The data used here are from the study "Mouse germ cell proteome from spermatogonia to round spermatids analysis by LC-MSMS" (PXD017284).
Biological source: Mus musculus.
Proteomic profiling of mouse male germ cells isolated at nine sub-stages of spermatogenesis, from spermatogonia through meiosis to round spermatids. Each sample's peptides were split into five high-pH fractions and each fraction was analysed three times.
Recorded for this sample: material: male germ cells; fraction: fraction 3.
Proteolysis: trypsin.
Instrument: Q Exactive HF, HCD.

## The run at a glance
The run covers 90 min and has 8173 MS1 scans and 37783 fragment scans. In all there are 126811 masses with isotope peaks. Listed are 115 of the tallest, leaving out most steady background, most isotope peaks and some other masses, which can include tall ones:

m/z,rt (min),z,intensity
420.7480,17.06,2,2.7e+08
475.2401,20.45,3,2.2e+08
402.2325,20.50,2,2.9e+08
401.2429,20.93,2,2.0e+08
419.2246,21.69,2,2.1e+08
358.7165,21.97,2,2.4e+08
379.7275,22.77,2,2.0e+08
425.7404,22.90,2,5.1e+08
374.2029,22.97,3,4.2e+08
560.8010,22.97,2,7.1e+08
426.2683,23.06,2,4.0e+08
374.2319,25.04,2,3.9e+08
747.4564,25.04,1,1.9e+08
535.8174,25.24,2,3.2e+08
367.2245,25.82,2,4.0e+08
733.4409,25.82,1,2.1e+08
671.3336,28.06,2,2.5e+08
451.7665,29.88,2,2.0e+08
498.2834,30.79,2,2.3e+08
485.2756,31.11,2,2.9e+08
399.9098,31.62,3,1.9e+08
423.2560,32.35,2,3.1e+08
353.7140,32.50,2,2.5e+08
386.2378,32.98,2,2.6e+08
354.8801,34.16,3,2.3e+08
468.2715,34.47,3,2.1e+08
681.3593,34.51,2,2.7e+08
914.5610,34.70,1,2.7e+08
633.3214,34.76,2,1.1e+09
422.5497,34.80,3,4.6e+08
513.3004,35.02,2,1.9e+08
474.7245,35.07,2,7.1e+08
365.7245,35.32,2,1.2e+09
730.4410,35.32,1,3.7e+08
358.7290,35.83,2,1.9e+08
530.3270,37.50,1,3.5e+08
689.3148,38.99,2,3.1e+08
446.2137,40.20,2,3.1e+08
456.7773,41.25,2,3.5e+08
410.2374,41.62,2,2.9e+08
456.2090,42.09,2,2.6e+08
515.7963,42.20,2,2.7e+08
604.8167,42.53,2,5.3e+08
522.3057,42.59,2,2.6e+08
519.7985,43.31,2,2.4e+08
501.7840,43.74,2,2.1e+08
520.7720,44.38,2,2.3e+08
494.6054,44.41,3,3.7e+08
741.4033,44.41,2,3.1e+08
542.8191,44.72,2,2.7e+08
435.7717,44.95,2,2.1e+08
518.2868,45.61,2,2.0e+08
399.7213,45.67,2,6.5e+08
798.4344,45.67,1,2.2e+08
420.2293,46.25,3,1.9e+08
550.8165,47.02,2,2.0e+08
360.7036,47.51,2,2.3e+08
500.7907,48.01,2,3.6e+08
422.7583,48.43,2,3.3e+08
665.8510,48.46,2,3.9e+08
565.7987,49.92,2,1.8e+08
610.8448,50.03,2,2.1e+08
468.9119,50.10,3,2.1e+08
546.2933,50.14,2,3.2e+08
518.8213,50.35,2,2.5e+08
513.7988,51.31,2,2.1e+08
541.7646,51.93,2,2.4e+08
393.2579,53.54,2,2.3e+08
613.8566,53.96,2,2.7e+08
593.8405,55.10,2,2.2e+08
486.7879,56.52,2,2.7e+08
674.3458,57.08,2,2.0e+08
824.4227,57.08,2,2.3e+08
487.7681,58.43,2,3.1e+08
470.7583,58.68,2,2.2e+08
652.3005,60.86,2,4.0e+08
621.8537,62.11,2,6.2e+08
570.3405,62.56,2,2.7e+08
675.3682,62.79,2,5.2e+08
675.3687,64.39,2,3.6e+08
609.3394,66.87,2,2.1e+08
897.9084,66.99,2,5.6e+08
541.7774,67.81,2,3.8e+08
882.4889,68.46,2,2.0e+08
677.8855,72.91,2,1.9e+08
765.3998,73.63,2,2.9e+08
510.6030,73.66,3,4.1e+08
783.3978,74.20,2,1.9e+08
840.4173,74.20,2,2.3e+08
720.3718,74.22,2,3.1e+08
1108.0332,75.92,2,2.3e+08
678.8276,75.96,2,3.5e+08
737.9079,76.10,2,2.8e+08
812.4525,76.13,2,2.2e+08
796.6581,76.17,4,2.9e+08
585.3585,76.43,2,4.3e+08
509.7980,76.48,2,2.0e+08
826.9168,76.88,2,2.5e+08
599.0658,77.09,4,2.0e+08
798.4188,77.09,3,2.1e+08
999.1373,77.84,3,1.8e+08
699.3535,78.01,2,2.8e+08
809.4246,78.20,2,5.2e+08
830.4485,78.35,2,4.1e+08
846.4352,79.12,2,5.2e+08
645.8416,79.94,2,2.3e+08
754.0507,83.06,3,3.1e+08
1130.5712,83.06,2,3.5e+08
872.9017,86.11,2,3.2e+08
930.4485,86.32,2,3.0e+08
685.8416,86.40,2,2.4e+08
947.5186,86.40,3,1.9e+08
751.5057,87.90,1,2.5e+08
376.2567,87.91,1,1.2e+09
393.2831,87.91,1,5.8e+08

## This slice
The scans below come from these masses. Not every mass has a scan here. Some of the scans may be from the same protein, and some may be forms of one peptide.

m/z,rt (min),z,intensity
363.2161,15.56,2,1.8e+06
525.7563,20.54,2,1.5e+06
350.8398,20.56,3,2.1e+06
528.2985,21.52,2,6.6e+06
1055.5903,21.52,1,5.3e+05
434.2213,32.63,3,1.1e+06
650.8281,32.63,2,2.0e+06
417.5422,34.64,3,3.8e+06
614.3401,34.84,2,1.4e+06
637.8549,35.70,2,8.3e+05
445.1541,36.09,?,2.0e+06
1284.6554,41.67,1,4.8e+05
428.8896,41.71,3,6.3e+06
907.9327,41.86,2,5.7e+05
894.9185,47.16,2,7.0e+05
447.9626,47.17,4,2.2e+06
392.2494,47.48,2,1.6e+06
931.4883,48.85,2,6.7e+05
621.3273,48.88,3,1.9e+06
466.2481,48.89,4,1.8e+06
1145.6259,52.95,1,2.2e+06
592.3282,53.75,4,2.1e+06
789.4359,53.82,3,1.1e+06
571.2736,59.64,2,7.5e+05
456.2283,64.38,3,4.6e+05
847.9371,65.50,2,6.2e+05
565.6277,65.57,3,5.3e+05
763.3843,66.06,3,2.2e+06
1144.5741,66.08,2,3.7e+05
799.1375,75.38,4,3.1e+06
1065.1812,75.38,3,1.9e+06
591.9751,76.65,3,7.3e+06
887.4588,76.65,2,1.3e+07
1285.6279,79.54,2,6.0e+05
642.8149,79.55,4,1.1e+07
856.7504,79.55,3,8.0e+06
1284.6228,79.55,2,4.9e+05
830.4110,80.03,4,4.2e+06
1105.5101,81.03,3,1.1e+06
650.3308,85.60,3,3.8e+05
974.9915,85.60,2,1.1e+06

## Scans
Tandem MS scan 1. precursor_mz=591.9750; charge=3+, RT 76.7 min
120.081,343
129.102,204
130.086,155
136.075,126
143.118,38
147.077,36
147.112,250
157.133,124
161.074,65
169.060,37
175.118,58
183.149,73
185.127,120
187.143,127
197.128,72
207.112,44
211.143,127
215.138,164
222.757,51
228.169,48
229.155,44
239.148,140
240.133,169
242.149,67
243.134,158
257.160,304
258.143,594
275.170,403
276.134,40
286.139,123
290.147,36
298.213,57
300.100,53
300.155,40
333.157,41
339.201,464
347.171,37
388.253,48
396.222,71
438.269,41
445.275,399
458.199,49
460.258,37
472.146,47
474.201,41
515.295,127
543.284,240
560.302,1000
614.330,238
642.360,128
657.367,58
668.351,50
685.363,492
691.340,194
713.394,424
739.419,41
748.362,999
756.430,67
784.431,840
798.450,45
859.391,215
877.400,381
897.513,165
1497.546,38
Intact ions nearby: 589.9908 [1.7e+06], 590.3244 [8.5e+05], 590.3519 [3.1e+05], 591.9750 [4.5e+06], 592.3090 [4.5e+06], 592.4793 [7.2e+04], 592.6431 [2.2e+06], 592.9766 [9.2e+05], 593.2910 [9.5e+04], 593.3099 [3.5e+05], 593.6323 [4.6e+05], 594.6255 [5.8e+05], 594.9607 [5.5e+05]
Best match: VPLQGFAALEGMN(deam)GIQK, probability 0.99
Source protein: E3 ubiquitin-protein ligase HUWE1 (Huwe1, Q7TMY8)
Peak assignments: y1 = 147.112 | y2 = 275.170 | y3 = 388.253 | y4 = 445.275 | y5 = 560.302 | y6 = 691.340 | y7 = 748.362 | y8 = 877.400 | b2 = 197.128 | b4 = 438.269 | b6 = 642.360 | b7 = 713.394 | b8 = 784.431 | b9 = 897.513 | y1-H2O = 129.102 | y1-NH3 = 130.086 | y2-H2O = 257.160 | y2-NH3 = 258.143 | y8-H2O = 859.391 | int AL-CO = 157.133 | int PL-CO = 183.149 | int AL = 185.127 | int PL = 211.143 | int LE-CO = 215.138 | int LQ = 242.149 | int LE = 243.134 | int GFA = 276.134 | int N(deam)GI = 286.139 | int FAA = 290.147 | int LEG = 300.155 | int QGF = 333.157 | int PLQ = 339.201 | int GFAA = 347.171 | int PLQG = 396.222 | int PLQGFA = 614.330 | F immonium = 120.081

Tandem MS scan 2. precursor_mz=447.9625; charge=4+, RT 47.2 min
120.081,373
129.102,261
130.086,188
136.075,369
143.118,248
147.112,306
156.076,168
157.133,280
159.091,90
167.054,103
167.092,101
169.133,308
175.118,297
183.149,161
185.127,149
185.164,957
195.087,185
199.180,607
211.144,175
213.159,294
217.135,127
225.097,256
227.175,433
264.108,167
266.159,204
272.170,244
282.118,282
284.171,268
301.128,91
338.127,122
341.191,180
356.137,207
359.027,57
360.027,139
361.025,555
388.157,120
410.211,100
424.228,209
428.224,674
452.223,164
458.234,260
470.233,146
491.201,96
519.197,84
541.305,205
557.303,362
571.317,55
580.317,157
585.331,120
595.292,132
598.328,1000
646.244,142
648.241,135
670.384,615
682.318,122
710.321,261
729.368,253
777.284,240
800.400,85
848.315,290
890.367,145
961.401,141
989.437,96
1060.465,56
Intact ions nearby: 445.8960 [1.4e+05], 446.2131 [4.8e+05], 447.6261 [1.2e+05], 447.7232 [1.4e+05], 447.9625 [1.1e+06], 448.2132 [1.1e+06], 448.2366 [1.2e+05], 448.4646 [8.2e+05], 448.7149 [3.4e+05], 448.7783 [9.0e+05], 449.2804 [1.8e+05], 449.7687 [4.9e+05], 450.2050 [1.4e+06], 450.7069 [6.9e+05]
Best match: VLMSHYEEAMGLSGHK, probability 0.99
Source protein: NFATC2-interacting protein (Nfatc2ip, O09130)
Peak assignments: y1 = 147.112 | y2 = 284.171 | y3 = 341.191 | y4 = 428.224 | y5 = 541.305 | y6 = 598.328 | y7 = 729.368 | y8 = 800.400 | b2 = 213.159 | b8 = 989.437 | b9 = 1060.465 | y1-H2O = 129.102 | y1-NH3 = 130.086 | y2-H2O = 266.159 | y4-H2O = 410.211 | y6-H2O = 580.317 | a2 = 185.164 | int SGH-H2O = 264.108 | int SGH = 282.118 | int MSH-H2O = 338.127 | int MSH = 356.137 | int SHY = 388.157 | int MSHY = 519.197 | Y immonium = 136.075

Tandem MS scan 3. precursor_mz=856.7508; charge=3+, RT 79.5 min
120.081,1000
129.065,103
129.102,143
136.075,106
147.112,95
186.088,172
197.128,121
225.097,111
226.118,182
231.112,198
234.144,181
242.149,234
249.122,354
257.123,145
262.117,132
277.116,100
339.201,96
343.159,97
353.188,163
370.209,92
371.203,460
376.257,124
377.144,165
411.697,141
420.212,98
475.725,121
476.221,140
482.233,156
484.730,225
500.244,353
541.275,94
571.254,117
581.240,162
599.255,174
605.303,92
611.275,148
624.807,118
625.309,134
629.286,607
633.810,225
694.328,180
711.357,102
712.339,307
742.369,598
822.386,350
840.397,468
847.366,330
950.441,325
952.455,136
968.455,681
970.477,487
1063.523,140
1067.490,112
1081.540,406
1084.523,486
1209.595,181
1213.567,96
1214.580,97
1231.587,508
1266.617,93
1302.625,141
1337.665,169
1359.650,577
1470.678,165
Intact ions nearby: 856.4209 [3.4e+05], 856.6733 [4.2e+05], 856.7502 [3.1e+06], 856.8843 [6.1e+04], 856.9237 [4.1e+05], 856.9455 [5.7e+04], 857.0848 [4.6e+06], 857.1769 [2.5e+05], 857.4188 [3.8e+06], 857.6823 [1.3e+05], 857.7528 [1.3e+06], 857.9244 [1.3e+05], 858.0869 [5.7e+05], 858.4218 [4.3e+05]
Best match: EFANHLQQLQGAFNDLIEEHSK, probability 0.99
Source protein: Nuclear mitotic apparatus protein 1 (Numa1, E9Q7G0)
Peak assignments: y1 = 147.112 | y2 = 234.144 | y3 = 371.203 | y4 = 500.244 | y5 = 629.286 | y6 = 742.369 | y8 = 970.477 | y9 = 1084.523 | y10 = 1231.587 | y11 = 1302.625 | y12 = 1359.650 | b2 = 277.116 | b5 = 599.255 | b6 = 712.339 | b7 = 840.397 | b8 = 968.455 | b8(2+) = 484.730 | b9 = 1081.540 | b9(2+) = 541.275 | b10 = 1209.595 | b10(2+) = 605.303 | b11 = 1266.617 | b11(2+) = 633.810 | b12 = 1337.665 | y1-H2O = 129.102 | y3-H2O = 353.188 | y4-H2O = 482.233 | y5-H2O = 611.275 | y9-NH3 = 1067.490 | y13-NH3 = 1470.678 | b5-H2O = 581.240 | b6-H2O = 694.328 | b7-H2O = 822.386 | b7-H2O(2+) = 411.697 | b8-H2O = 950.441 | b8-H2O(2+) = 475.725 | b8-NH3(2+) = 476.221 | b9-H2O = 1063.523 | b11-H2O(2+) = 624.807 | a2 = 249.122 | int GA = 129.065 | int AN = 186.088 | int HS = 225.097 | int LQ = 242.149 | int QQ = 257.123 | int FN = 262.117 | int NDL = 343.159 | int LQQ = 370.209 | int FND = 377.144 | F immonium = 120.081 | b11-H2O(2+) iso1 = 625.309

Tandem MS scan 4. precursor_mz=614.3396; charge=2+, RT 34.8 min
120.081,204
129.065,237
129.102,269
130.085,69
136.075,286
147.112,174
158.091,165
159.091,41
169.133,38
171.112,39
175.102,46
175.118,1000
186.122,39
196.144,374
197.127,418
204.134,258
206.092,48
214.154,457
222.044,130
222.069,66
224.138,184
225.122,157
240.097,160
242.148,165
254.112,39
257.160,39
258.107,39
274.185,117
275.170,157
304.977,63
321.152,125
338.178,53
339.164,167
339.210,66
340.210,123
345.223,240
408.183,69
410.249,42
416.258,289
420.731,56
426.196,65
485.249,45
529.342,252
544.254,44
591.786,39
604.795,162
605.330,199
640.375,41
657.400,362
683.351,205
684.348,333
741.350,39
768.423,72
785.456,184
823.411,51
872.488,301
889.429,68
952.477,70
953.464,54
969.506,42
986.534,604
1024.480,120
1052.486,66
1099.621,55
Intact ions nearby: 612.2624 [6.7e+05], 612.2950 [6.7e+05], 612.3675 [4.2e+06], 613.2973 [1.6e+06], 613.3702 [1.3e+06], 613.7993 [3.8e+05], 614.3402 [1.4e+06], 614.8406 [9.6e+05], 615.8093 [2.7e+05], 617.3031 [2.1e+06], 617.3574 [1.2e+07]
Best match: QLNSQQLAAVR, probability 0.99
Source protein: Neurobeachin like 1 (Nbeal1, E9PYP2)
Peak assignments: y1 = 175.118 | y2 = 274.185 | y3 = 345.223 | y4 = 416.258 | y5 = 529.342 | y6 = 657.400 | y7 = 785.456 | y8 = 872.488 | y9 = 986.534 | y10 = 1099.621 | b2 = 242.148 | y1-NH3 = 158.091 | y2-NH3 = 257.160 | y6-NH3 = 640.375 | y7-NH3 = 768.423 | y9-NH3 = 969.506 | b2-H2O = 224.138 | b2-NH3 = 225.122 | b3-H2O = 338.178 | b3-NH3 = 339.164 | b4-NH3 = 426.196 | a2 = 214.154 | parent-H2O(2+) = 605.330 | int AV = 171.112

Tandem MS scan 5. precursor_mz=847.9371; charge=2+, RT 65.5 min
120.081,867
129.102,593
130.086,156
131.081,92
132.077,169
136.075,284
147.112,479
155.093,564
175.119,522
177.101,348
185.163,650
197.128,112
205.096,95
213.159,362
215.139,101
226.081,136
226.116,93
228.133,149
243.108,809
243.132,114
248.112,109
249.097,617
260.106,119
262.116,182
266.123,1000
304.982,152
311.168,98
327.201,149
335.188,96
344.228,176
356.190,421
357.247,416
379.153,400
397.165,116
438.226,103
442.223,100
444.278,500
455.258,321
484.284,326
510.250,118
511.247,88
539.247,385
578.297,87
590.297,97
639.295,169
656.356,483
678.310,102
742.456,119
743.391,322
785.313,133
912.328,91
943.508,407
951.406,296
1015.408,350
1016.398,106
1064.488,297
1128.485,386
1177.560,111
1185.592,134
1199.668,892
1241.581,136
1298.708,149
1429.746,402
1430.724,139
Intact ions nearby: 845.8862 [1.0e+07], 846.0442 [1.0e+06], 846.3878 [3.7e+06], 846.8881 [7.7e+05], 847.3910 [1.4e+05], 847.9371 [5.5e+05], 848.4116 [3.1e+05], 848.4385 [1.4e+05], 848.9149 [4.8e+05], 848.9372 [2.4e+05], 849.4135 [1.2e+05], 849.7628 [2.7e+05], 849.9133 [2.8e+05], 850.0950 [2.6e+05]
Best match: HQMLEISLSPDSPLK, probability 0.99
Source protein: NFATC2-interacting protein (Nfatc2ip, O09130)
Peak assignments: y1 = 147.112 | y3 = 357.247 | y4 = 444.278 | y6 = 656.356 | y7 = 743.391 | y9 = 943.508 | y12 = 1298.708 | y13 = 1429.746 | b2 = 266.123 | b3 = 397.165 | b4 = 510.250 | b5 = 639.295 | y1-H2O = 129.102 | y1-NH3 = 130.086 | b2-H2O = 248.112 | b2-NH3 = 249.097 | b3-H2O = 379.153
Probably mixed in: VINQILTEMDGM(ox)STK [z=2] - b2 = 213.159 | b3 = 327.201 | b4 = 455.258 | y5 = 539.247 | y7 = 785.313 | y9 = 1015.408 | y10 = 1128.485

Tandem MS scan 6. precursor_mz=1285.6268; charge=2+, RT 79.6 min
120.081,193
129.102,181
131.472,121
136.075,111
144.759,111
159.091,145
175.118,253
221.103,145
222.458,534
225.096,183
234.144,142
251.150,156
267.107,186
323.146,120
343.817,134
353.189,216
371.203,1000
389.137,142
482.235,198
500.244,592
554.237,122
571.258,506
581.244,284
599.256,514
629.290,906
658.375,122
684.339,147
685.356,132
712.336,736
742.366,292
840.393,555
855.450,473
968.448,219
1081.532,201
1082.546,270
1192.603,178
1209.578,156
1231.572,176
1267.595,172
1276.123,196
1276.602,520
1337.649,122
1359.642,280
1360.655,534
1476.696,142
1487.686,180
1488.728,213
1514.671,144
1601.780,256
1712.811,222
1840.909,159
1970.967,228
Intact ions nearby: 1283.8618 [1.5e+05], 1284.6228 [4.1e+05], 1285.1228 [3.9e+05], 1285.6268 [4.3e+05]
Best match: EFANHLQQLQGAFNDLIEEHSK selected as M+2, probability 0.99
Source protein: Nuclear mitotic apparatus protein 1 (Numa1, E9Q7G0)
Peak assignments: y2 = 234.144 | y3 = 371.203 | y4 = 500.244 | y5 = 629.290 | y6 = 742.366 | y7 = 855.450 | y10 = 1231.572 | y12 = 1359.642 | y13 = 1487.686 | b5 = 599.256 | b6 = 712.336 | b7 = 840.393 | b8 = 968.448 | b9 = 1081.532 | b10 = 1209.578 | b12 = 1337.649 | y1-H2O = 129.102 | y3-H2O = 353.189 | y4-H2O = 482.235 | b5-H2O = 581.244 | a5 = 571.258 | a6 = 684.339 | parent-NH3(2+) = 1276.123 | int HS = 225.096 | int HL = 251.150 | int EH = 267.107 | int ANH = 323.146 | F immonium = 120.081 | y12 iso1 = 1360.655

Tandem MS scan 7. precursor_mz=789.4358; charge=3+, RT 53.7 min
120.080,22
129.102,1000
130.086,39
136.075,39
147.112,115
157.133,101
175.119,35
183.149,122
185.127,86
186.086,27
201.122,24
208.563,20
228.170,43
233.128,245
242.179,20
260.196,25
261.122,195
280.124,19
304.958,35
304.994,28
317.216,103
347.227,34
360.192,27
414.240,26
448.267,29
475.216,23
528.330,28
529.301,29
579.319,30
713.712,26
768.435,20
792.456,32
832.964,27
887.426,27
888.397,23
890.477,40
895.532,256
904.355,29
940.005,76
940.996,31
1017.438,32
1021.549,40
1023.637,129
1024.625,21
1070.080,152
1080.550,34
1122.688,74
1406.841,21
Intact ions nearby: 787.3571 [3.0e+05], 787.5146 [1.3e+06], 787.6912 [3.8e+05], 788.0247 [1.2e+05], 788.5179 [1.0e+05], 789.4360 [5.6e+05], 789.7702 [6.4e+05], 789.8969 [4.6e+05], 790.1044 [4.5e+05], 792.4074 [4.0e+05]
Best match: KVPYVDEEGNLVKPLRPN(deam)GIK, probability 0.98
Source protein: UDP-N-acetylhexosamine pyrophosphorylase-like protein 1 (Uap1l1, Q3TW96)
Peak assignments: y1 = 147.112 | y2 = 260.196 | y3 = 317.216 | y5 = 529.301 | y8 = 895.532 | y8(2+) = 448.267 | y9 = 1023.637 | y10 = 1122.688 | y13 = 1406.841 | y14(2+) = 768.435 | y15(2+) = 832.964 | y16(2+) = 890.477 | y17(2+) = 940.005 | y18(2+) = 1021.549 | y19(2+) = 1070.080 | y19(3+) = 713.712 | b2 = 228.170 | y1-H2O = 129.102 | y1-NH3 = 130.086 | int VPY = 360.192 | int PYVD = 475.216 | int PLRPN(deam) = 579.319 | Y immonium = 136.075

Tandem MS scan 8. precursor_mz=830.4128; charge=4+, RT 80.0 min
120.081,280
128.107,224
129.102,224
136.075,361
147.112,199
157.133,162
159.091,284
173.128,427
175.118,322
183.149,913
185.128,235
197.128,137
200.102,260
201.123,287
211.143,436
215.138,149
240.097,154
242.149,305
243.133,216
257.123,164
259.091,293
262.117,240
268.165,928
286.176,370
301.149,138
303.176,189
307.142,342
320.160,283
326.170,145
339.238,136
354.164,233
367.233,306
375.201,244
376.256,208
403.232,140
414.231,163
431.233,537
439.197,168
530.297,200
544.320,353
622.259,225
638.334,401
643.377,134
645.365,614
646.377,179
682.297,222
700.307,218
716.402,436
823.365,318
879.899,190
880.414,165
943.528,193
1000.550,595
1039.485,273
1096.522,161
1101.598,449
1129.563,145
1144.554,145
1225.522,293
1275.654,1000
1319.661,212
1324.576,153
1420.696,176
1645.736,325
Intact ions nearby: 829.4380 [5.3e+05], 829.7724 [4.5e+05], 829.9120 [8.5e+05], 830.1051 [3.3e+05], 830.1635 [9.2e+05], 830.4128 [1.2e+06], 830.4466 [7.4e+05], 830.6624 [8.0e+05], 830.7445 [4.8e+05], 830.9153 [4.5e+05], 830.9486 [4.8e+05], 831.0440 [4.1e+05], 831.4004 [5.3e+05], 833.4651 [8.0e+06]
Best match: EELEQASQAQGAQLTAQLTSMTGLNATLQQR selected as M+2, probability 0.85
Source protein: Nuclear mitotic apparatus protein 1 (Numa1, E9Q7G0)
Peak assignments: y1 = 175.118 | y2 = 303.176 | y3 = 431.233 | y4 = 544.320 | y5 = 645.365 | y6 = 716.402 | y8 = 943.528 | y9 = 1000.550 | y10 = 1101.598 | y12 = 1319.661 | b2 = 259.091 | b6 = 700.307 | b3-H2O = 354.164 | b6-H2O = 682.297 | b12-NH3 = 1225.522 | int AQG = 257.123 | int LTA-H2O = 268.165 | int LTA = 286.176 | int TAQ = 301.149 | int AQLT = 414.231

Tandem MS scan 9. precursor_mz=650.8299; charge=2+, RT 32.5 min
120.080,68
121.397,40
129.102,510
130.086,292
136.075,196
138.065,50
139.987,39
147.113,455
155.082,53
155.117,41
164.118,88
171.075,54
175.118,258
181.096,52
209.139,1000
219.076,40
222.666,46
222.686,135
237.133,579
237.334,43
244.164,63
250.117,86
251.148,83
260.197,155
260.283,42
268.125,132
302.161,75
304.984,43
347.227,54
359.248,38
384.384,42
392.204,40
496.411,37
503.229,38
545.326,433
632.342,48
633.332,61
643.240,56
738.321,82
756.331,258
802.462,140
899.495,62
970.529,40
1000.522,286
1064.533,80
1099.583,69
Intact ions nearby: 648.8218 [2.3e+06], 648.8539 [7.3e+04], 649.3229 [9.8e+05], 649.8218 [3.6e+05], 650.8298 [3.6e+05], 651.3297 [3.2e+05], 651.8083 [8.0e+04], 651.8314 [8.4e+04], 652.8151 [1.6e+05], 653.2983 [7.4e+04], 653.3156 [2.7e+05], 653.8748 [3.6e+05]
Best match: HVM(ox)DGSLPTSLK, probability 0.99
Source protein: E3 ubiquitin-protein ligase HUWE1 (Huwe1, Q7TMY8)
Peak assignments: y1 = 147.113 | y2 = 260.197 | y3 = 347.227 | y5 = 545.326 | y8 = 802.462 | y10 = 1064.533 | b2 = 237.133 | b7 = 756.331 | y1-H2O = 129.102 | y1-NH3 = 130.086 | y10-CH4SO = 1000.522 | b7-H2O = 738.321 | a2 = 209.139

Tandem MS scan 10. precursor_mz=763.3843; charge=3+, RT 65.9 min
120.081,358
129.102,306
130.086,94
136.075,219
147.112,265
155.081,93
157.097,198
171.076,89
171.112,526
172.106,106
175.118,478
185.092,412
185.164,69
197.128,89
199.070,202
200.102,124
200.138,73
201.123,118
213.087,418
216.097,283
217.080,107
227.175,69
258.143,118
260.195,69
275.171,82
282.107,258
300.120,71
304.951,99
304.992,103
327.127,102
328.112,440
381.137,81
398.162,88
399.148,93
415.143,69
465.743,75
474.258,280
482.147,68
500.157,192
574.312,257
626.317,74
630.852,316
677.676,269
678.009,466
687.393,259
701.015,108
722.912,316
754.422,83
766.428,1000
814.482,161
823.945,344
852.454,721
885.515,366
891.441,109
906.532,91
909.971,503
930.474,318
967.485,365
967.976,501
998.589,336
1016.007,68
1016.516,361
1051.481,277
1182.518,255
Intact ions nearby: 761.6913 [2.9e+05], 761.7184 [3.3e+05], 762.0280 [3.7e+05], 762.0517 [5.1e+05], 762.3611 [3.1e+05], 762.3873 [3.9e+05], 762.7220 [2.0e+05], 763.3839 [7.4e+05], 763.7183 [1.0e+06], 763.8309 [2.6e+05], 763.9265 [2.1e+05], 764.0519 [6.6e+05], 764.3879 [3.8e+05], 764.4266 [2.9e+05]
Best match: LGSPDDGN(deam)SALLSLPGYRPTTR, probability 0.99
Source protein: Nuclear mitotic apparatus protein 1 (Numa1, E9Q7G0)
Peak assignments: y1 = 175.118 | y4 = 474.258 | y10(2+) = 574.312 | y11(2+) = 630.852 | y12(2+) = 687.393 | y13(2+) = 722.912 | y14(2+) = 766.428 | y15(2+) = 823.945 | y16(2+) = 852.454 | y17(2+) = 909.971 | y18(2+) = 967.485 | y19(2+) = 1016.007 | y19(3+) = 677.676 | b2 = 171.112 | b3 = 258.143 | y8-NH3 = 930.474 | y8-NH3(2+) = 465.743 | int PG = 155.081 | int SP-CO = 157.097 | int SP = 185.092 | int LS = 201.123 | int PD = 213.087 | int LL = 227.175 | int SPD-H2O = 282.107 | int SPD = 300.120 | int PDD = 328.112 | int SPDD = 415.143 | int PDDGN(deam) = 500.157 | Y immonium = 136.075 | y19(3+) iso1 = 678.009

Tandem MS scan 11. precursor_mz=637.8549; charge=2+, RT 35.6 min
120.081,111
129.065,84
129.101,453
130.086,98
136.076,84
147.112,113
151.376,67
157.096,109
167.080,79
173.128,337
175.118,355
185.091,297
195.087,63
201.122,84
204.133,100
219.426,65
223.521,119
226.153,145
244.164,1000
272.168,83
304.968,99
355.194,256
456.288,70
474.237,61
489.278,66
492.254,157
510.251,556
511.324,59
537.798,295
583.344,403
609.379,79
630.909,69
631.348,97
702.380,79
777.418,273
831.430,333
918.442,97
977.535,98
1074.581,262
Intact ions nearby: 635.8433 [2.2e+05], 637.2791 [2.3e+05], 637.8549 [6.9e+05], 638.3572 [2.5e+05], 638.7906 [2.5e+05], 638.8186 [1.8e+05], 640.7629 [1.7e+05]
Best match: ISPSLGHPLEPK, probability 0.99
Source protein: Mediator of RNA polymerase II transcription subunit 16 (Med16, Q6PGF3)
Peak assignments: y1 = 147.112 | y2 = 244.164 | y5 = 583.344 | y7 = 777.418 | y9 = 977.535 | y9(2+) = 489.278 | y10 = 1074.581 | y10(2+) = 537.798 | b2 = 201.122 | y1-H2O = 129.101 | y1-NH3 = 130.086 | y2-H2O = 226.153 | y3-H2O = 355.194 | y6-H2O = 702.380 | a2 = 173.128 | int SP-CO = 157.096 | int SP-H2O = 167.080 | int SP = 185.091 | int GH = 195.087 | int PSLGH = 492.254

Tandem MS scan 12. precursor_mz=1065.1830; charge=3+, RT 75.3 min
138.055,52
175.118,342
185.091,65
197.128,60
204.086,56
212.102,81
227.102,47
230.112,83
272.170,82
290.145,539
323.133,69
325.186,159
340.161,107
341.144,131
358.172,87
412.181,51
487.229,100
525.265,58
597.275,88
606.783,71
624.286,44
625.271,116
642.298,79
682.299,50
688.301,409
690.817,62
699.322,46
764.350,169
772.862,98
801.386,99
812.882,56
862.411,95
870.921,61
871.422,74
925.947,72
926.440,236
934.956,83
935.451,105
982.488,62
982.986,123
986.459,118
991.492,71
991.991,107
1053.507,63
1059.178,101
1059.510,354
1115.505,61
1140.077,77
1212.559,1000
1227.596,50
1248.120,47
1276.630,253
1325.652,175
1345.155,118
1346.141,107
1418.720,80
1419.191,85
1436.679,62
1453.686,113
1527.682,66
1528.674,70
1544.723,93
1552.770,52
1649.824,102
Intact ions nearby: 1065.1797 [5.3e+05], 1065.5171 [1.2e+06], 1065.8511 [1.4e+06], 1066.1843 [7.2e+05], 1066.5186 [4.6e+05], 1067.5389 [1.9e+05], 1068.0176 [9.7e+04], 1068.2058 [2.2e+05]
Best match: QTQFHGSEGRPTAFPVQLPENALPWDDR, probability 0.99
Source protein: Elongator complex protein 1 (Elp1, Q7TT37)
Peak assignments: y1 = 175.118 | y2 = 290.145 | y5 = 688.301 | y6 = 801.386 | y8 = 986.459 | y9 = 1115.505 | y10 = 1212.559 | y10(2+) = 606.783 | y11 = 1325.652 | y12 = 1453.686 | y13 = 1552.770 | y14 = 1649.824 | y20(2+) = 1140.077 | y22(2+) = 1248.120 | y23(2+) = 1276.630 | y24(2+) = 1345.155 | b2 = 230.112 | b3 = 358.172 | b5 = 642.298 | b6 = 699.322 | b14 = 1544.723 | b14(2+) = 772.862 | b16(2+) = 870.921 | b17(2+) = 934.956 | b18(2+) = 991.492 | y12-NH3 = 1436.679 | b2-H2O = 212.102 | b3-H2O = 340.161 | b3-NH3 = 341.144 | b4-H2O = 487.229 | b5-H2O = 624.286 | b5-NH3 = 625.271 | b6-NH3 = 682.299 | b13-NH3(2+) = 690.817 | b14-NH3 = 1527.682 | b14-NH3(2+) = 764.350 | b15-NH3(2+) = 812.882 | b16-NH3(2+) = 862.411 | b17-H2O(2+) = 925.947 | b17-NH3(2+) = 926.440 | b18-H2O(2+) = 982.488 | b18-NH3(2+) = 982.986 | parent-H2O(3+) = 1059.178 | parent-NH3(3+) = 1059.510 | int PV = 197.128 | int PE = 227.102 | int PVQ = 325.186 | int PENA = 412.181 | int PENAL = 525.265 | b16(2+) iso1 = 871.422 | b17(2+) iso1 = 935.451 | b18(2+) iso1 = 991.991 | b14-NH3 iso1 = 1528.674

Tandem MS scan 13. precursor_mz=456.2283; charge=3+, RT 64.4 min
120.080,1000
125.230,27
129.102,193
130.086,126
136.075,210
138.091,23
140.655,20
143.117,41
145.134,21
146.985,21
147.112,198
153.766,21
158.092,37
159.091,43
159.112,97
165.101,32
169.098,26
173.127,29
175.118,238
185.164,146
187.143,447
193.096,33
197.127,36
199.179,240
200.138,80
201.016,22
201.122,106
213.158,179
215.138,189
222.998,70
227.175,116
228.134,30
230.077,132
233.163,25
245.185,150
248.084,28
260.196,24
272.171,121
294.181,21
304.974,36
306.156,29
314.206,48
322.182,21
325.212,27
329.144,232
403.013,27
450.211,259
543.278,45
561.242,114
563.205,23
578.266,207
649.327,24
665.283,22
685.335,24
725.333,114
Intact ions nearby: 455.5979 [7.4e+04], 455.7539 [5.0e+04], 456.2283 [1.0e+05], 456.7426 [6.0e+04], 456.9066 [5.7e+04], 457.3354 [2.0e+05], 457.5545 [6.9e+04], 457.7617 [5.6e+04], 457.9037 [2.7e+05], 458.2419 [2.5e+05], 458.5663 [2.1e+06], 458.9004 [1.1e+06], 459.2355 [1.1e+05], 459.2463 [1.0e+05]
Best match: TIVNDVFQGSMR, probability 0.99
Source protein: Ubiquitin carboxyl-terminal hydrolase 39 (Usp39, Q3TIX9)
Peak assignments: y1 = 175.118 | y2 = 306.156 | y4 = 450.211 | y5 = 578.266 | y6 = 725.333 | b2 = 215.138 | b3 = 314.206 | b5 = 543.278 | y1-NH3 = 158.092 | y5-NH3 = 561.242 | b2-H2O = 197.127 | a2 = 187.143 | int IV-CO = 185.164 | int IV = 213.158 | int ND = 230.077 | int VND = 329.144 | F immonium = 120.080

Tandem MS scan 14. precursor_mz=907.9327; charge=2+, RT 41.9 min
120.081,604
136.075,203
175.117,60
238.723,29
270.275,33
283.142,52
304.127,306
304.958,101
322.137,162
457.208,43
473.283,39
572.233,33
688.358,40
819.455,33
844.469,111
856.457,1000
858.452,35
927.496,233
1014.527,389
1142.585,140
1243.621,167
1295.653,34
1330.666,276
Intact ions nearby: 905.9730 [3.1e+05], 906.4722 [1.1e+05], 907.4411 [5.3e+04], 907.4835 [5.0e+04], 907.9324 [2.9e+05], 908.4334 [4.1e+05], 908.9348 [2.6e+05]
Best match: SSFYSTQSAPASQANLR, probability 0.99
Source protein: Nuclear mitotic apparatus protein 1 (Numa1, E9Q7G0)
Peak assignments: y1 = 175.117 | y4 = 473.283 | y6 = 688.358 | y8 = 856.457 | y9 = 927.496 | y10 = 1014.527 | y11 = 1142.585 | y12 = 1243.621 | y13 = 1330.666 | b3 = 322.137 | b5 = 572.233 | b3-H2O = 304.127 | F immonium = 120.081 | Y immonium = 136.075

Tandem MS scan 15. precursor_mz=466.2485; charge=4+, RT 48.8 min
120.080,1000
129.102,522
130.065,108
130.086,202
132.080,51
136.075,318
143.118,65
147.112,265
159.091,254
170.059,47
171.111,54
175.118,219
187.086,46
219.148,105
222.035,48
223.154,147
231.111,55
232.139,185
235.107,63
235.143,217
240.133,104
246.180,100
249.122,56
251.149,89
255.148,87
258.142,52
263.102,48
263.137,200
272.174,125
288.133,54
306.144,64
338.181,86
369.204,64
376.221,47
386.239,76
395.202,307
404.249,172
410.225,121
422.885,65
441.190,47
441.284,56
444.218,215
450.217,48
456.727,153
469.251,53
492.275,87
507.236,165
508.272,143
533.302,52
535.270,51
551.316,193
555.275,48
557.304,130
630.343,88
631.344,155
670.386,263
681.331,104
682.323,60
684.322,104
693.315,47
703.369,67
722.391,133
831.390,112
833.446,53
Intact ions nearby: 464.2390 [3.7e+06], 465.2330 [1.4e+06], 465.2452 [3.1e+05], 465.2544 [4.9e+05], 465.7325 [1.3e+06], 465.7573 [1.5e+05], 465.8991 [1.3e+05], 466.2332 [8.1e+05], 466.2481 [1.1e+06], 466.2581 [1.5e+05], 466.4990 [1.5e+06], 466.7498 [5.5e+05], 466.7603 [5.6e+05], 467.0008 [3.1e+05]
Best match: KEFGGGHIKDELFGTVK, probability 0.90
Source protein: Twinfilin-2 (Twf2, Q9Z0P5)
Peak assignments: y1 = 147.112 | y2 = 246.180 | y4 = 404.249 | y5 = 551.316 | b2 = 258.142 | b10(2+) = 535.270 | y1-H2O = 129.102 | y1-NH3 = 130.086 | y4-H2O = 386.239 | y5-H2O = 533.302 | b2-H2O = 240.133 | b4-H2O = 444.218 | b9-NH3(2+) = 469.251 | int FGT-H2O = 288.133 | int FGT = 306.144 | F immonium = 120.080

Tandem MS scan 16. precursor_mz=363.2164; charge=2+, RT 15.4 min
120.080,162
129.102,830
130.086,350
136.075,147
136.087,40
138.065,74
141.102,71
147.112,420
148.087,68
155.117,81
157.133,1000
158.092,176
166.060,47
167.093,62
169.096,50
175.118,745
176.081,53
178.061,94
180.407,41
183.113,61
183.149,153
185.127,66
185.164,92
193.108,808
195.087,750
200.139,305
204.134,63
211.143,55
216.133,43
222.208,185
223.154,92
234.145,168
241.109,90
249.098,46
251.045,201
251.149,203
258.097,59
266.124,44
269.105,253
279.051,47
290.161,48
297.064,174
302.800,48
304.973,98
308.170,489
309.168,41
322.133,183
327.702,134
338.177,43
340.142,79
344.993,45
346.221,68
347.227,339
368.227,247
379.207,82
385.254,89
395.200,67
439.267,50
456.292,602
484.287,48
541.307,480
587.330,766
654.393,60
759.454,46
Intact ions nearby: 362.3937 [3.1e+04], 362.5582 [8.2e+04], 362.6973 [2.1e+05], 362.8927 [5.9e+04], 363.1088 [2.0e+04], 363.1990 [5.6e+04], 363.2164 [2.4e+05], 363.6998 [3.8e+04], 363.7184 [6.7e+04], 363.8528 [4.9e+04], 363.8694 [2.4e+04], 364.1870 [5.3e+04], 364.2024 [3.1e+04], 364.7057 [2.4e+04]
Best match: ALGHLSK, probability 0.99
Source protein: Elongator complex protein 1 (Elp1, Q7TT37)
Peak assignments: y1 = 147.112 | y2 = 234.145 | y3 = 347.227 | y4 = 484.287 | y5 = 541.307 | y6 = 654.393 | y6(2+) = 327.702 | b2 = 185.127 | b4 = 379.207 | b6(2+) = 290.161 | y1-H2O = 129.102 | y1-NH3 = 130.086 | y2-H2O = 216.133 | a2 = 157.133 | int LGH = 308.170 | int GHLS = 395.200

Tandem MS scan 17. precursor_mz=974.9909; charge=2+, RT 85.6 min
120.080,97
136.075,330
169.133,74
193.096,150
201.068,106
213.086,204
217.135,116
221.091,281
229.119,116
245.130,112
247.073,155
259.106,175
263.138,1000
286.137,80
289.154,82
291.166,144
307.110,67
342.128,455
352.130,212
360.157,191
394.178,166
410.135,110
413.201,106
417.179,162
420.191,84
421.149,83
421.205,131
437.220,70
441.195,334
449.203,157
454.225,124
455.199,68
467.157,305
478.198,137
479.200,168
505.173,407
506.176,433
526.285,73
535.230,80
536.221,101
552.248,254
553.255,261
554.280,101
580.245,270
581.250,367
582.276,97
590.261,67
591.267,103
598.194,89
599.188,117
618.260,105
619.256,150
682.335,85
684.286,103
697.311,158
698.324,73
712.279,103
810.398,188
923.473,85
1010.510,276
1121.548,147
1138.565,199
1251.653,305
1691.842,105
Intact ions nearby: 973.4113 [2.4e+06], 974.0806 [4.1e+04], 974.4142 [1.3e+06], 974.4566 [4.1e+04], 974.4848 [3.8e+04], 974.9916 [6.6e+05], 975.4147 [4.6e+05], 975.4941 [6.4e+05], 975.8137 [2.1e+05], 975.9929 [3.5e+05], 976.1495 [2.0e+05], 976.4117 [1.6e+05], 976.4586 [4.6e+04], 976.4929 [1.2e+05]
Best match: SGIPDEVLQSILDQYSGK, probability 0.99
Source protein: Zinc finger protein 281 (Znf281, Q99LI5)
Peak assignments: y3 = 291.166 | y4 = 454.225 | y5 = 582.276 | y6 = 697.311 | y7 = 810.398 | y8 = 923.473 | y9 = 1010.510 | y10 = 1138.565 | y11 = 1251.653 | y15 = 1691.842 | b7 = 698.324 | y10-NH3 = 1121.548 | b6-H2O = 581.250 | int PDE = 342.128 | int PDEV = 441.195 | int PDEVL = 554.280 | int PDEVLQ = 682.335 | Y immonium = 136.075

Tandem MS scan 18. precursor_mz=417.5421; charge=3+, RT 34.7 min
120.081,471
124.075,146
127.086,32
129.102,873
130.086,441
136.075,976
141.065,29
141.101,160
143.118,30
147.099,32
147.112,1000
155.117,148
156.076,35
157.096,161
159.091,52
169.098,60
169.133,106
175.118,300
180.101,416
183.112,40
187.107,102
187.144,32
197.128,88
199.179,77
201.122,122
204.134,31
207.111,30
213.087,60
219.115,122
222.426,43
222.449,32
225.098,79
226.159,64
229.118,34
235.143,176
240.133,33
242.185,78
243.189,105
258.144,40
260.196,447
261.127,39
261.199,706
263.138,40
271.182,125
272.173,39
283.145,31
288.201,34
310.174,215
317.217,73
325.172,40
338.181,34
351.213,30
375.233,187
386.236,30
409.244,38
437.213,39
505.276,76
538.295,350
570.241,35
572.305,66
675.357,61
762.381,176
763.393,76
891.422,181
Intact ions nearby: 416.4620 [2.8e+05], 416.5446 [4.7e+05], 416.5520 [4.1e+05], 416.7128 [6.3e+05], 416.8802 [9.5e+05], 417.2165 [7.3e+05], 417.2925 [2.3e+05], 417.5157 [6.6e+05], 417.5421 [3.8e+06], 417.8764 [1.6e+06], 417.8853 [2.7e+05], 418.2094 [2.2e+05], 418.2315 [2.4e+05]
Best match: LM(ox)VESHYSLR, probability 0.99
Source protein: Galactokinase (Galk1, Q9R0N0)
Peak assignments: y1 = 175.118 | y2 = 288.201 | y3 = 375.233 | y4 = 538.295 | y5 = 675.357 | y5(2+) = 338.181 | y6 = 762.381 | y7 = 891.422 | b2 = 261.127 | y7-H2O(2+) = 437.213 | b2-CH4SO = 197.128 | Y immonium = 136.075

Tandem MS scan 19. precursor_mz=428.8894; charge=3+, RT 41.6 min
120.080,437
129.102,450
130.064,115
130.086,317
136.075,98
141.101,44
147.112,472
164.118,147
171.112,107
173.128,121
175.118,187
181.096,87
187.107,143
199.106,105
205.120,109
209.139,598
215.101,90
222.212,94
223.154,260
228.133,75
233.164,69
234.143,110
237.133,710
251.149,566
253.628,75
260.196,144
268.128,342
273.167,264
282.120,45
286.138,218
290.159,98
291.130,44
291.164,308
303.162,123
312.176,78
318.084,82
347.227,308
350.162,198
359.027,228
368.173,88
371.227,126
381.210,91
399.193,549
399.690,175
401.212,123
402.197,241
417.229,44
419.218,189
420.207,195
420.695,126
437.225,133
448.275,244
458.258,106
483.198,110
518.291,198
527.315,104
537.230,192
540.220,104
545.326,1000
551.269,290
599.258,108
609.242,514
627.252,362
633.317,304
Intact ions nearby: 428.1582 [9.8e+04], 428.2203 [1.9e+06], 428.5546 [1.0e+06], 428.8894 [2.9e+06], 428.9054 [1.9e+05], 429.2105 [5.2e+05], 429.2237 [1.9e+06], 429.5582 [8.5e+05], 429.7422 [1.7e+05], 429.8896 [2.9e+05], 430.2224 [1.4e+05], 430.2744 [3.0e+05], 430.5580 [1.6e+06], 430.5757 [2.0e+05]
Against scan 9, this peptide measures about 16.00 Da lighter. The peaks in common include that scan's b2, y1, y2, y3 and y5.
Best match: HVMDGSLPTSLK, probability 0.99
Source protein: E3 ubiquitin-protein ligase HUWE1 (Huwe1, Q7TMY8)
Peak assignments: y1 = 147.112 | y2 = 260.196 | y3 = 347.227 | y4 = 448.275 | y5 = 545.326 | y5(2+) = 273.167 | b2 = 237.133 | b3 = 368.173 | b4 = 483.198 | b5 = 540.220 | b6 = 627.252 | y1-H2O = 129.102 | y1-NH3 = 130.086 | y5-H2O = 527.315 | b3-H2O = 350.162 | b6-H2O = 609.242 | a2 = 209.139 | a6 = 599.258 | int PT-CO = 171.112 | int PT-H2O = 181.096 | int PT = 199.106 | int PTS-H2O = 268.128 | int PTS = 286.138

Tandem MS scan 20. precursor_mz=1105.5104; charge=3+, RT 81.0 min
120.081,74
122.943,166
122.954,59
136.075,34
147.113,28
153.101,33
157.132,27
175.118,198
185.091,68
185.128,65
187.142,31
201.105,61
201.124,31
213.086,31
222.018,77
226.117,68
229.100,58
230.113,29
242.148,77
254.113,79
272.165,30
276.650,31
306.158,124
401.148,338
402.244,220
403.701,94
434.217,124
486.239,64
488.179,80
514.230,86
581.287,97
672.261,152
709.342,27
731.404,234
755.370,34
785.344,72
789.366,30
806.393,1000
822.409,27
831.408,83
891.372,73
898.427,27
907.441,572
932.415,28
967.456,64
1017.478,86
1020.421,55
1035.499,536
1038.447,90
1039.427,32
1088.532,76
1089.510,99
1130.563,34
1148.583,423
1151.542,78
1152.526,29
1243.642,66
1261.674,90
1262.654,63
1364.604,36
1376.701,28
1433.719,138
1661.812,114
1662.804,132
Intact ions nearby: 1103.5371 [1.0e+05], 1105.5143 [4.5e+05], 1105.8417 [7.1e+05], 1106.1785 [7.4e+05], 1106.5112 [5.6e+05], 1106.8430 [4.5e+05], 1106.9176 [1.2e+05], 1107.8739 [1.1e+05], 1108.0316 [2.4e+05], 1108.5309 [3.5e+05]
Best match: IASSSSENN(deam)FLSGSPSSPMGDILQTPQFQMR, probability 0.60 or IASSSSEN(deam)NFLSGSPSSPMGDILQTPQFQMR, probability 0.35
Positional isomers that this scan does not fully resolve.
Source protein: Nuclear mitotic apparatus protein 1 (Numa1, E9Q7G0)
Peak assignments, taking the likeliest candidate: y1 = 175.118 | y2 = 306.158 | y3 = 434.217 | y4 = 581.287 | y5 = 709.342 | y6 = 806.393 | y6(2+) = 403.701 | y7 = 907.441 | y8 = 1035.499 | y9 = 1148.583 | y10 = 1261.674 | y11 = 1376.701 | y12 = 1433.719 | y14 = 1661.812 | y14(2+) = 831.408 | b2 = 185.128 | b3 = 272.165 | b9 = 891.372 | b10 = 1038.447 | y6-NH3 = 789.366 | y8-H2O = 1017.478 | y9-H2O = 1130.563 | y10-H2O = 1243.642 | y14-H2O(2+) = 822.409 | b10-H2O = 1020.421 | b14-H2O = 1364.604 | a2 = 157.132 | int SP = 185.091 | int PM-CO = 201.105 | int LS = 201.124 | int PQ = 226.117 | int PM = 229.100 | int QT = 230.113 | int LQ = 242.148 | int PMGD = 401.148 | int PMGDI = 514.230 | F immonium = 120.081 | y14 iso1 = 1662.804

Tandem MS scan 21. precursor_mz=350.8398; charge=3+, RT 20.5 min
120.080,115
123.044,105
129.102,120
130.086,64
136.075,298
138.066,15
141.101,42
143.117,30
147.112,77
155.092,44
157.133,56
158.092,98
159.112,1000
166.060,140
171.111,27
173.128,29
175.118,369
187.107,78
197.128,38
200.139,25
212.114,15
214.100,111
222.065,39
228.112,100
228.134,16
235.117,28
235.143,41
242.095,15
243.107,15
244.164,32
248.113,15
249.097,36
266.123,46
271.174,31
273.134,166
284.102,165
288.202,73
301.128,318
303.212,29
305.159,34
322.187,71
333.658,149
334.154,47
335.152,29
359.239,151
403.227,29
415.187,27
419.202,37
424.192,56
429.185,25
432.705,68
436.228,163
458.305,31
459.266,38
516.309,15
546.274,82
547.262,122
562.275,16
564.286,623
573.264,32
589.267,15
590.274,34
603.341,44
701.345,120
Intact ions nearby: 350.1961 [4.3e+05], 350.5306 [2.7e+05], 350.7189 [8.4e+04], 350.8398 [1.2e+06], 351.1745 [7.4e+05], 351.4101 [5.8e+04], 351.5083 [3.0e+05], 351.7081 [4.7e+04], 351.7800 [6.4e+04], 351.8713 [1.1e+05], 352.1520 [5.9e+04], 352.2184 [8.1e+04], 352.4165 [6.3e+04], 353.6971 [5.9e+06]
Best match: SVYHQNFR, probability 0.99
Source protein: Heparan N-sulfatase (Sgsh, Q9EQ08)
Peak assignments: y1 = 175.118 | y2 = 322.187 | y3 = 436.228 | y4 = 564.286 | y5 = 701.345 | y6(2+) = 432.705 | b2 = 187.107 | y1-NH3 = 158.092 | y2-NH3 = 305.159 | y3-NH3 = 419.202 | y4-H2O = 546.274 | y4-NH3 = 547.262 | y6-NH3(2+) = 424.192 | a2 = 159.112 | int QN = 243.107 | int HQ = 266.123 | int YH-CO = 273.134 | int YH = 301.128 | int YHQ = 429.185 | F immonium = 120.080 | Y immonium = 136.075

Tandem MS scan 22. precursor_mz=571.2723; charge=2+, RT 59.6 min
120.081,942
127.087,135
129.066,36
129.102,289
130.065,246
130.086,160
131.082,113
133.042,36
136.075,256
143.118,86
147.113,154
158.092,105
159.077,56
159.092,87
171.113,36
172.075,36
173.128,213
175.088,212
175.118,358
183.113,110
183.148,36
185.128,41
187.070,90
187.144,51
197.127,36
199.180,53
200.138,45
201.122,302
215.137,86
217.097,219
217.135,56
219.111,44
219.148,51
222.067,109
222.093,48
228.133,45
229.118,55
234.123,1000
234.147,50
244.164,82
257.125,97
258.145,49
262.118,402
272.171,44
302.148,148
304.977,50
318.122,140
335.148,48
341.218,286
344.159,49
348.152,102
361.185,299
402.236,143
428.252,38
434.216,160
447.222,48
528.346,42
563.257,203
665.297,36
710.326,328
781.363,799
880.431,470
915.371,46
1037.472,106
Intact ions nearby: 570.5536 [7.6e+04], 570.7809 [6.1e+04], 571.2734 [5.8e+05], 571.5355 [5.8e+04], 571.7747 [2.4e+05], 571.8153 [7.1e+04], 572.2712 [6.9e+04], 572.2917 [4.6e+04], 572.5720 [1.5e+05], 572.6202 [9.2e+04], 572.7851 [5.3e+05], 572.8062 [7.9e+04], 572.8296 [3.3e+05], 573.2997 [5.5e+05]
Best match: NFVAFEVC(cam)R, probability 0.99
Source protein: UDP-N-acetylhexosamine pyrophosphorylase-like protein 1 (Uap1l1, Q3TW96)
Peak assignments: y1 = 175.118 | y2 = 335.148 | y3 = 434.216 | y4 = 563.257 | y5 = 710.326 | y6 = 781.363 | y7 = 880.431 | b2 = 262.118 | b3 = 361.185 | y1-NH3 = 158.092 | y2-NH3 = 318.122 | b3-NH3 = 344.159 | a2 = 234.123 | int VA-CO = 143.118 | int VA = 171.113 | int EV-CO = 201.122 | int AF = 219.111 | int EV = 229.118 | int AFE = 348.152 | int VAFE = 447.222 | F immonium = 120.081 | C(cam) immonium = 133.042

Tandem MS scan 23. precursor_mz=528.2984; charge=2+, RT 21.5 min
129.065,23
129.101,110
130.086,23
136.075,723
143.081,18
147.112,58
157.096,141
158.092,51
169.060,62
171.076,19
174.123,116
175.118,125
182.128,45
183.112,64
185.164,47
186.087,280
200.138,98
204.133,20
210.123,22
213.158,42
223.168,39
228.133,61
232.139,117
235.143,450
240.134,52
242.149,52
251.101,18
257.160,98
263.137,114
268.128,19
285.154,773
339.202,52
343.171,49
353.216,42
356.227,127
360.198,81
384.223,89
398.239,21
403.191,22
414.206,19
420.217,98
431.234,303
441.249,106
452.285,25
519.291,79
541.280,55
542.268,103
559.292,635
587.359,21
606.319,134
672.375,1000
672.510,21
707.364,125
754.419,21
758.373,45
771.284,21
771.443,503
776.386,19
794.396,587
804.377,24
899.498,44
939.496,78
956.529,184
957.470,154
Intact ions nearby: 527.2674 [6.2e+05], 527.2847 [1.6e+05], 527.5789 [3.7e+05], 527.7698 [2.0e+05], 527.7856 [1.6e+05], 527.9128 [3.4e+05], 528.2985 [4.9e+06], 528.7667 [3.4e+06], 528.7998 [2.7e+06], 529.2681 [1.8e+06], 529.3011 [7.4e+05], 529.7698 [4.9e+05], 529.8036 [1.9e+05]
Best match: VGQVIQAQGR, probability 0.99
Source protein: Syntenin-2 (Sdcbp2, Q99JZ0)
Peak assignments: y1 = 175.118 | y2 = 232.139 | y3 = 360.198 | y4 = 431.234 | y5 = 559.292 | y6 = 672.375 | y7 = 771.443 | y8 = 899.498 | y9 = 956.529 | b2 = 157.096 | b3 = 285.154 | b4 = 384.223 | y1-NH3 = 158.092 | y3-NH3 = 343.171 | y4-NH3 = 414.206 | y5-NH3 = 542.268 | y7-NH3 = 754.419 | y9-NH3 = 939.496 | b3-NH3 = 268.128 | a2 = 129.101 | a3 = 257.160 | a4 = 356.227 | parent-H2O(2+) = 519.291 | int VI-CO = 185.164 | int GQ = 186.087 | int QV-CO = 200.138 | int VI = 213.158 | int QV = 228.133 | int IQ = 242.149 | int GQVI = 398.239

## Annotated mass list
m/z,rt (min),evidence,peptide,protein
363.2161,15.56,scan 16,ALGHLSK,Elp1
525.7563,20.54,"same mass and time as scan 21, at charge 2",SVYHQNFR,Sgsh
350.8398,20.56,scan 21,SVYHQNFR,Sgsh
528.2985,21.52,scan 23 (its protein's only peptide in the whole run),VGQVIQAQGR,Sdcbp2 (rests on one peptide)
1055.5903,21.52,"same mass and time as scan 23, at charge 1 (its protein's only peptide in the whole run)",VGQVIQAQGR,Sdcbp2 (rests on one peptide)
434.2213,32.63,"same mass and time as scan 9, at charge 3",HVM(ox)DGSLPTSLK,Huwe1
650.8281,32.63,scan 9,HVM(ox)DGSLPTSLK,Huwe1
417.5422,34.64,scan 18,LM(ox)VESHYSLR,Galk1
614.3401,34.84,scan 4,QLNSQQLAAVR,Nbeal1
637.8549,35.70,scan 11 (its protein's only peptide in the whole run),ISPSLGHPLEPK,Med16 (rests on one peptide)
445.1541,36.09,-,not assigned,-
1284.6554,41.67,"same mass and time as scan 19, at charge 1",HVMDGSLPTSLK,Huwe1
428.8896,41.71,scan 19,HVMDGSLPTSLK,Huwe1
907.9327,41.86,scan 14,SSFYSTQSAPASQANLR,Numa1
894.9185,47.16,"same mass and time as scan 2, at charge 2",VLMSHYEEAMGLSGHK,Nfatc2ip
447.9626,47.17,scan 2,VLMSHYEEAMGLSGHK,Nfatc2ip
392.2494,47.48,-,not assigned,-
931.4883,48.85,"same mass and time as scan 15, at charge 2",KEFGGGHIKDELFGTVK,Twf2
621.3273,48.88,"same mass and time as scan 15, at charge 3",KEFGGGHIKDELFGTVK,Twf2
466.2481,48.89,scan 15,KEFGGGHIKDELFGTVK,Twf2
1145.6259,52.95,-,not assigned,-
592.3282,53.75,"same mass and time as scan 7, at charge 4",KVPYVDEEGNLVKPLRPN(deam)GIK,Uap1l1
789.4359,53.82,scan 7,KVPYVDEEGNLVKPLRPN(deam)GIK,Uap1l1
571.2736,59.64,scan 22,NFVAFEVC(cam)R,Uap1l1
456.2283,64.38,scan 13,TIVNDVFQGSMR,Usp39
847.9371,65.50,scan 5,HQMLEISLSPDSPLK,Nfatc2ip
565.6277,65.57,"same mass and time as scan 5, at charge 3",HQMLEISLSPDSPLK,Nfatc2ip
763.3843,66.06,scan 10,LGSPDDGN(deam)SALLSLPGYRPTTR,Numa1
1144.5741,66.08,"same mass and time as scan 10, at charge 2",LGSPDDGN(deam)SALLSLPGYRPTTR,Numa1
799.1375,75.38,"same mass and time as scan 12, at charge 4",QTQFHGSEGRPTAFPVQLPENALPWDDR,Elp1
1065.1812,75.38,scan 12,QTQFHGSEGRPTAFPVQLPENALPWDDR,Elp1
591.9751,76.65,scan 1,VPLQGFAALEGMN(deam)GIQK,Huwe1
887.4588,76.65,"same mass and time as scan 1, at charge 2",VPLQGFAALEGMN(deam)GIQK,Huwe1
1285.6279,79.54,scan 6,EFANHLQQLQGAFNDLIEEHSK selected as M+2,Numa1
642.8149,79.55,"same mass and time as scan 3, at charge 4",EFANHLQQLQGAFNDLIEEHSK,Numa1
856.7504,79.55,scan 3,EFANHLQQLQGAFNDLIEEHSK,Numa1
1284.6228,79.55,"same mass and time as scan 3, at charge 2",EFANHLQQLQGAFNDLIEEHSK,Numa1
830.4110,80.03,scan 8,EELEQASQAQGAQLTAQLTSMTGLNATLQQR selected as M+2,Numa1
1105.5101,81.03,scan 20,IASSSSENN(deam)FLSGSPSSPMGDILQTPQFQMR (site uncertain),Numa1
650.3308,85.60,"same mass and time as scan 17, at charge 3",SGIPDEVLQSILDQYSGK,Znf281
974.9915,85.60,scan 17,SGIPDEVLQSILDQYSGK,Znf281

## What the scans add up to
- Scans 1, 9 and 19: 2 peptides of E3 ubiquitin-protein ligase HUWE1 (Huwe1, Q7TMY8). These scans cover residues 530-541 and 4309-4325 of its 4377 residues.
- Scans 2 and 5: 2 peptides of NFATC2-interacting protein (Nfatc2ip, O09130). These scans cover residues 351-381 of its 412 residues.
- Scans 3, 6, 8, 10, 14 and 20: 5 peptides of Nuclear mitotic apparatus protein 1 (Numa1, E9Q7G0). These scans cover residues 185-215, 327-348, 481-511, 1815-1831 and 1842-1863 of its 2094 residues.
- Scans 7 and 22: 2 peptides of UDP-N-acetylhexosamine pyrophosphorylase-like protein 1 (Uap1l1, Q3TW96). These scans cover residues 360-380 and 394-402 of its 507 residues.
- Scans 12 and 16: 2 peptides of Elongator complex protein 1 (Elp1, Q7TT37). These scans cover residues 167-194 and 947-953 of its 1333 residues.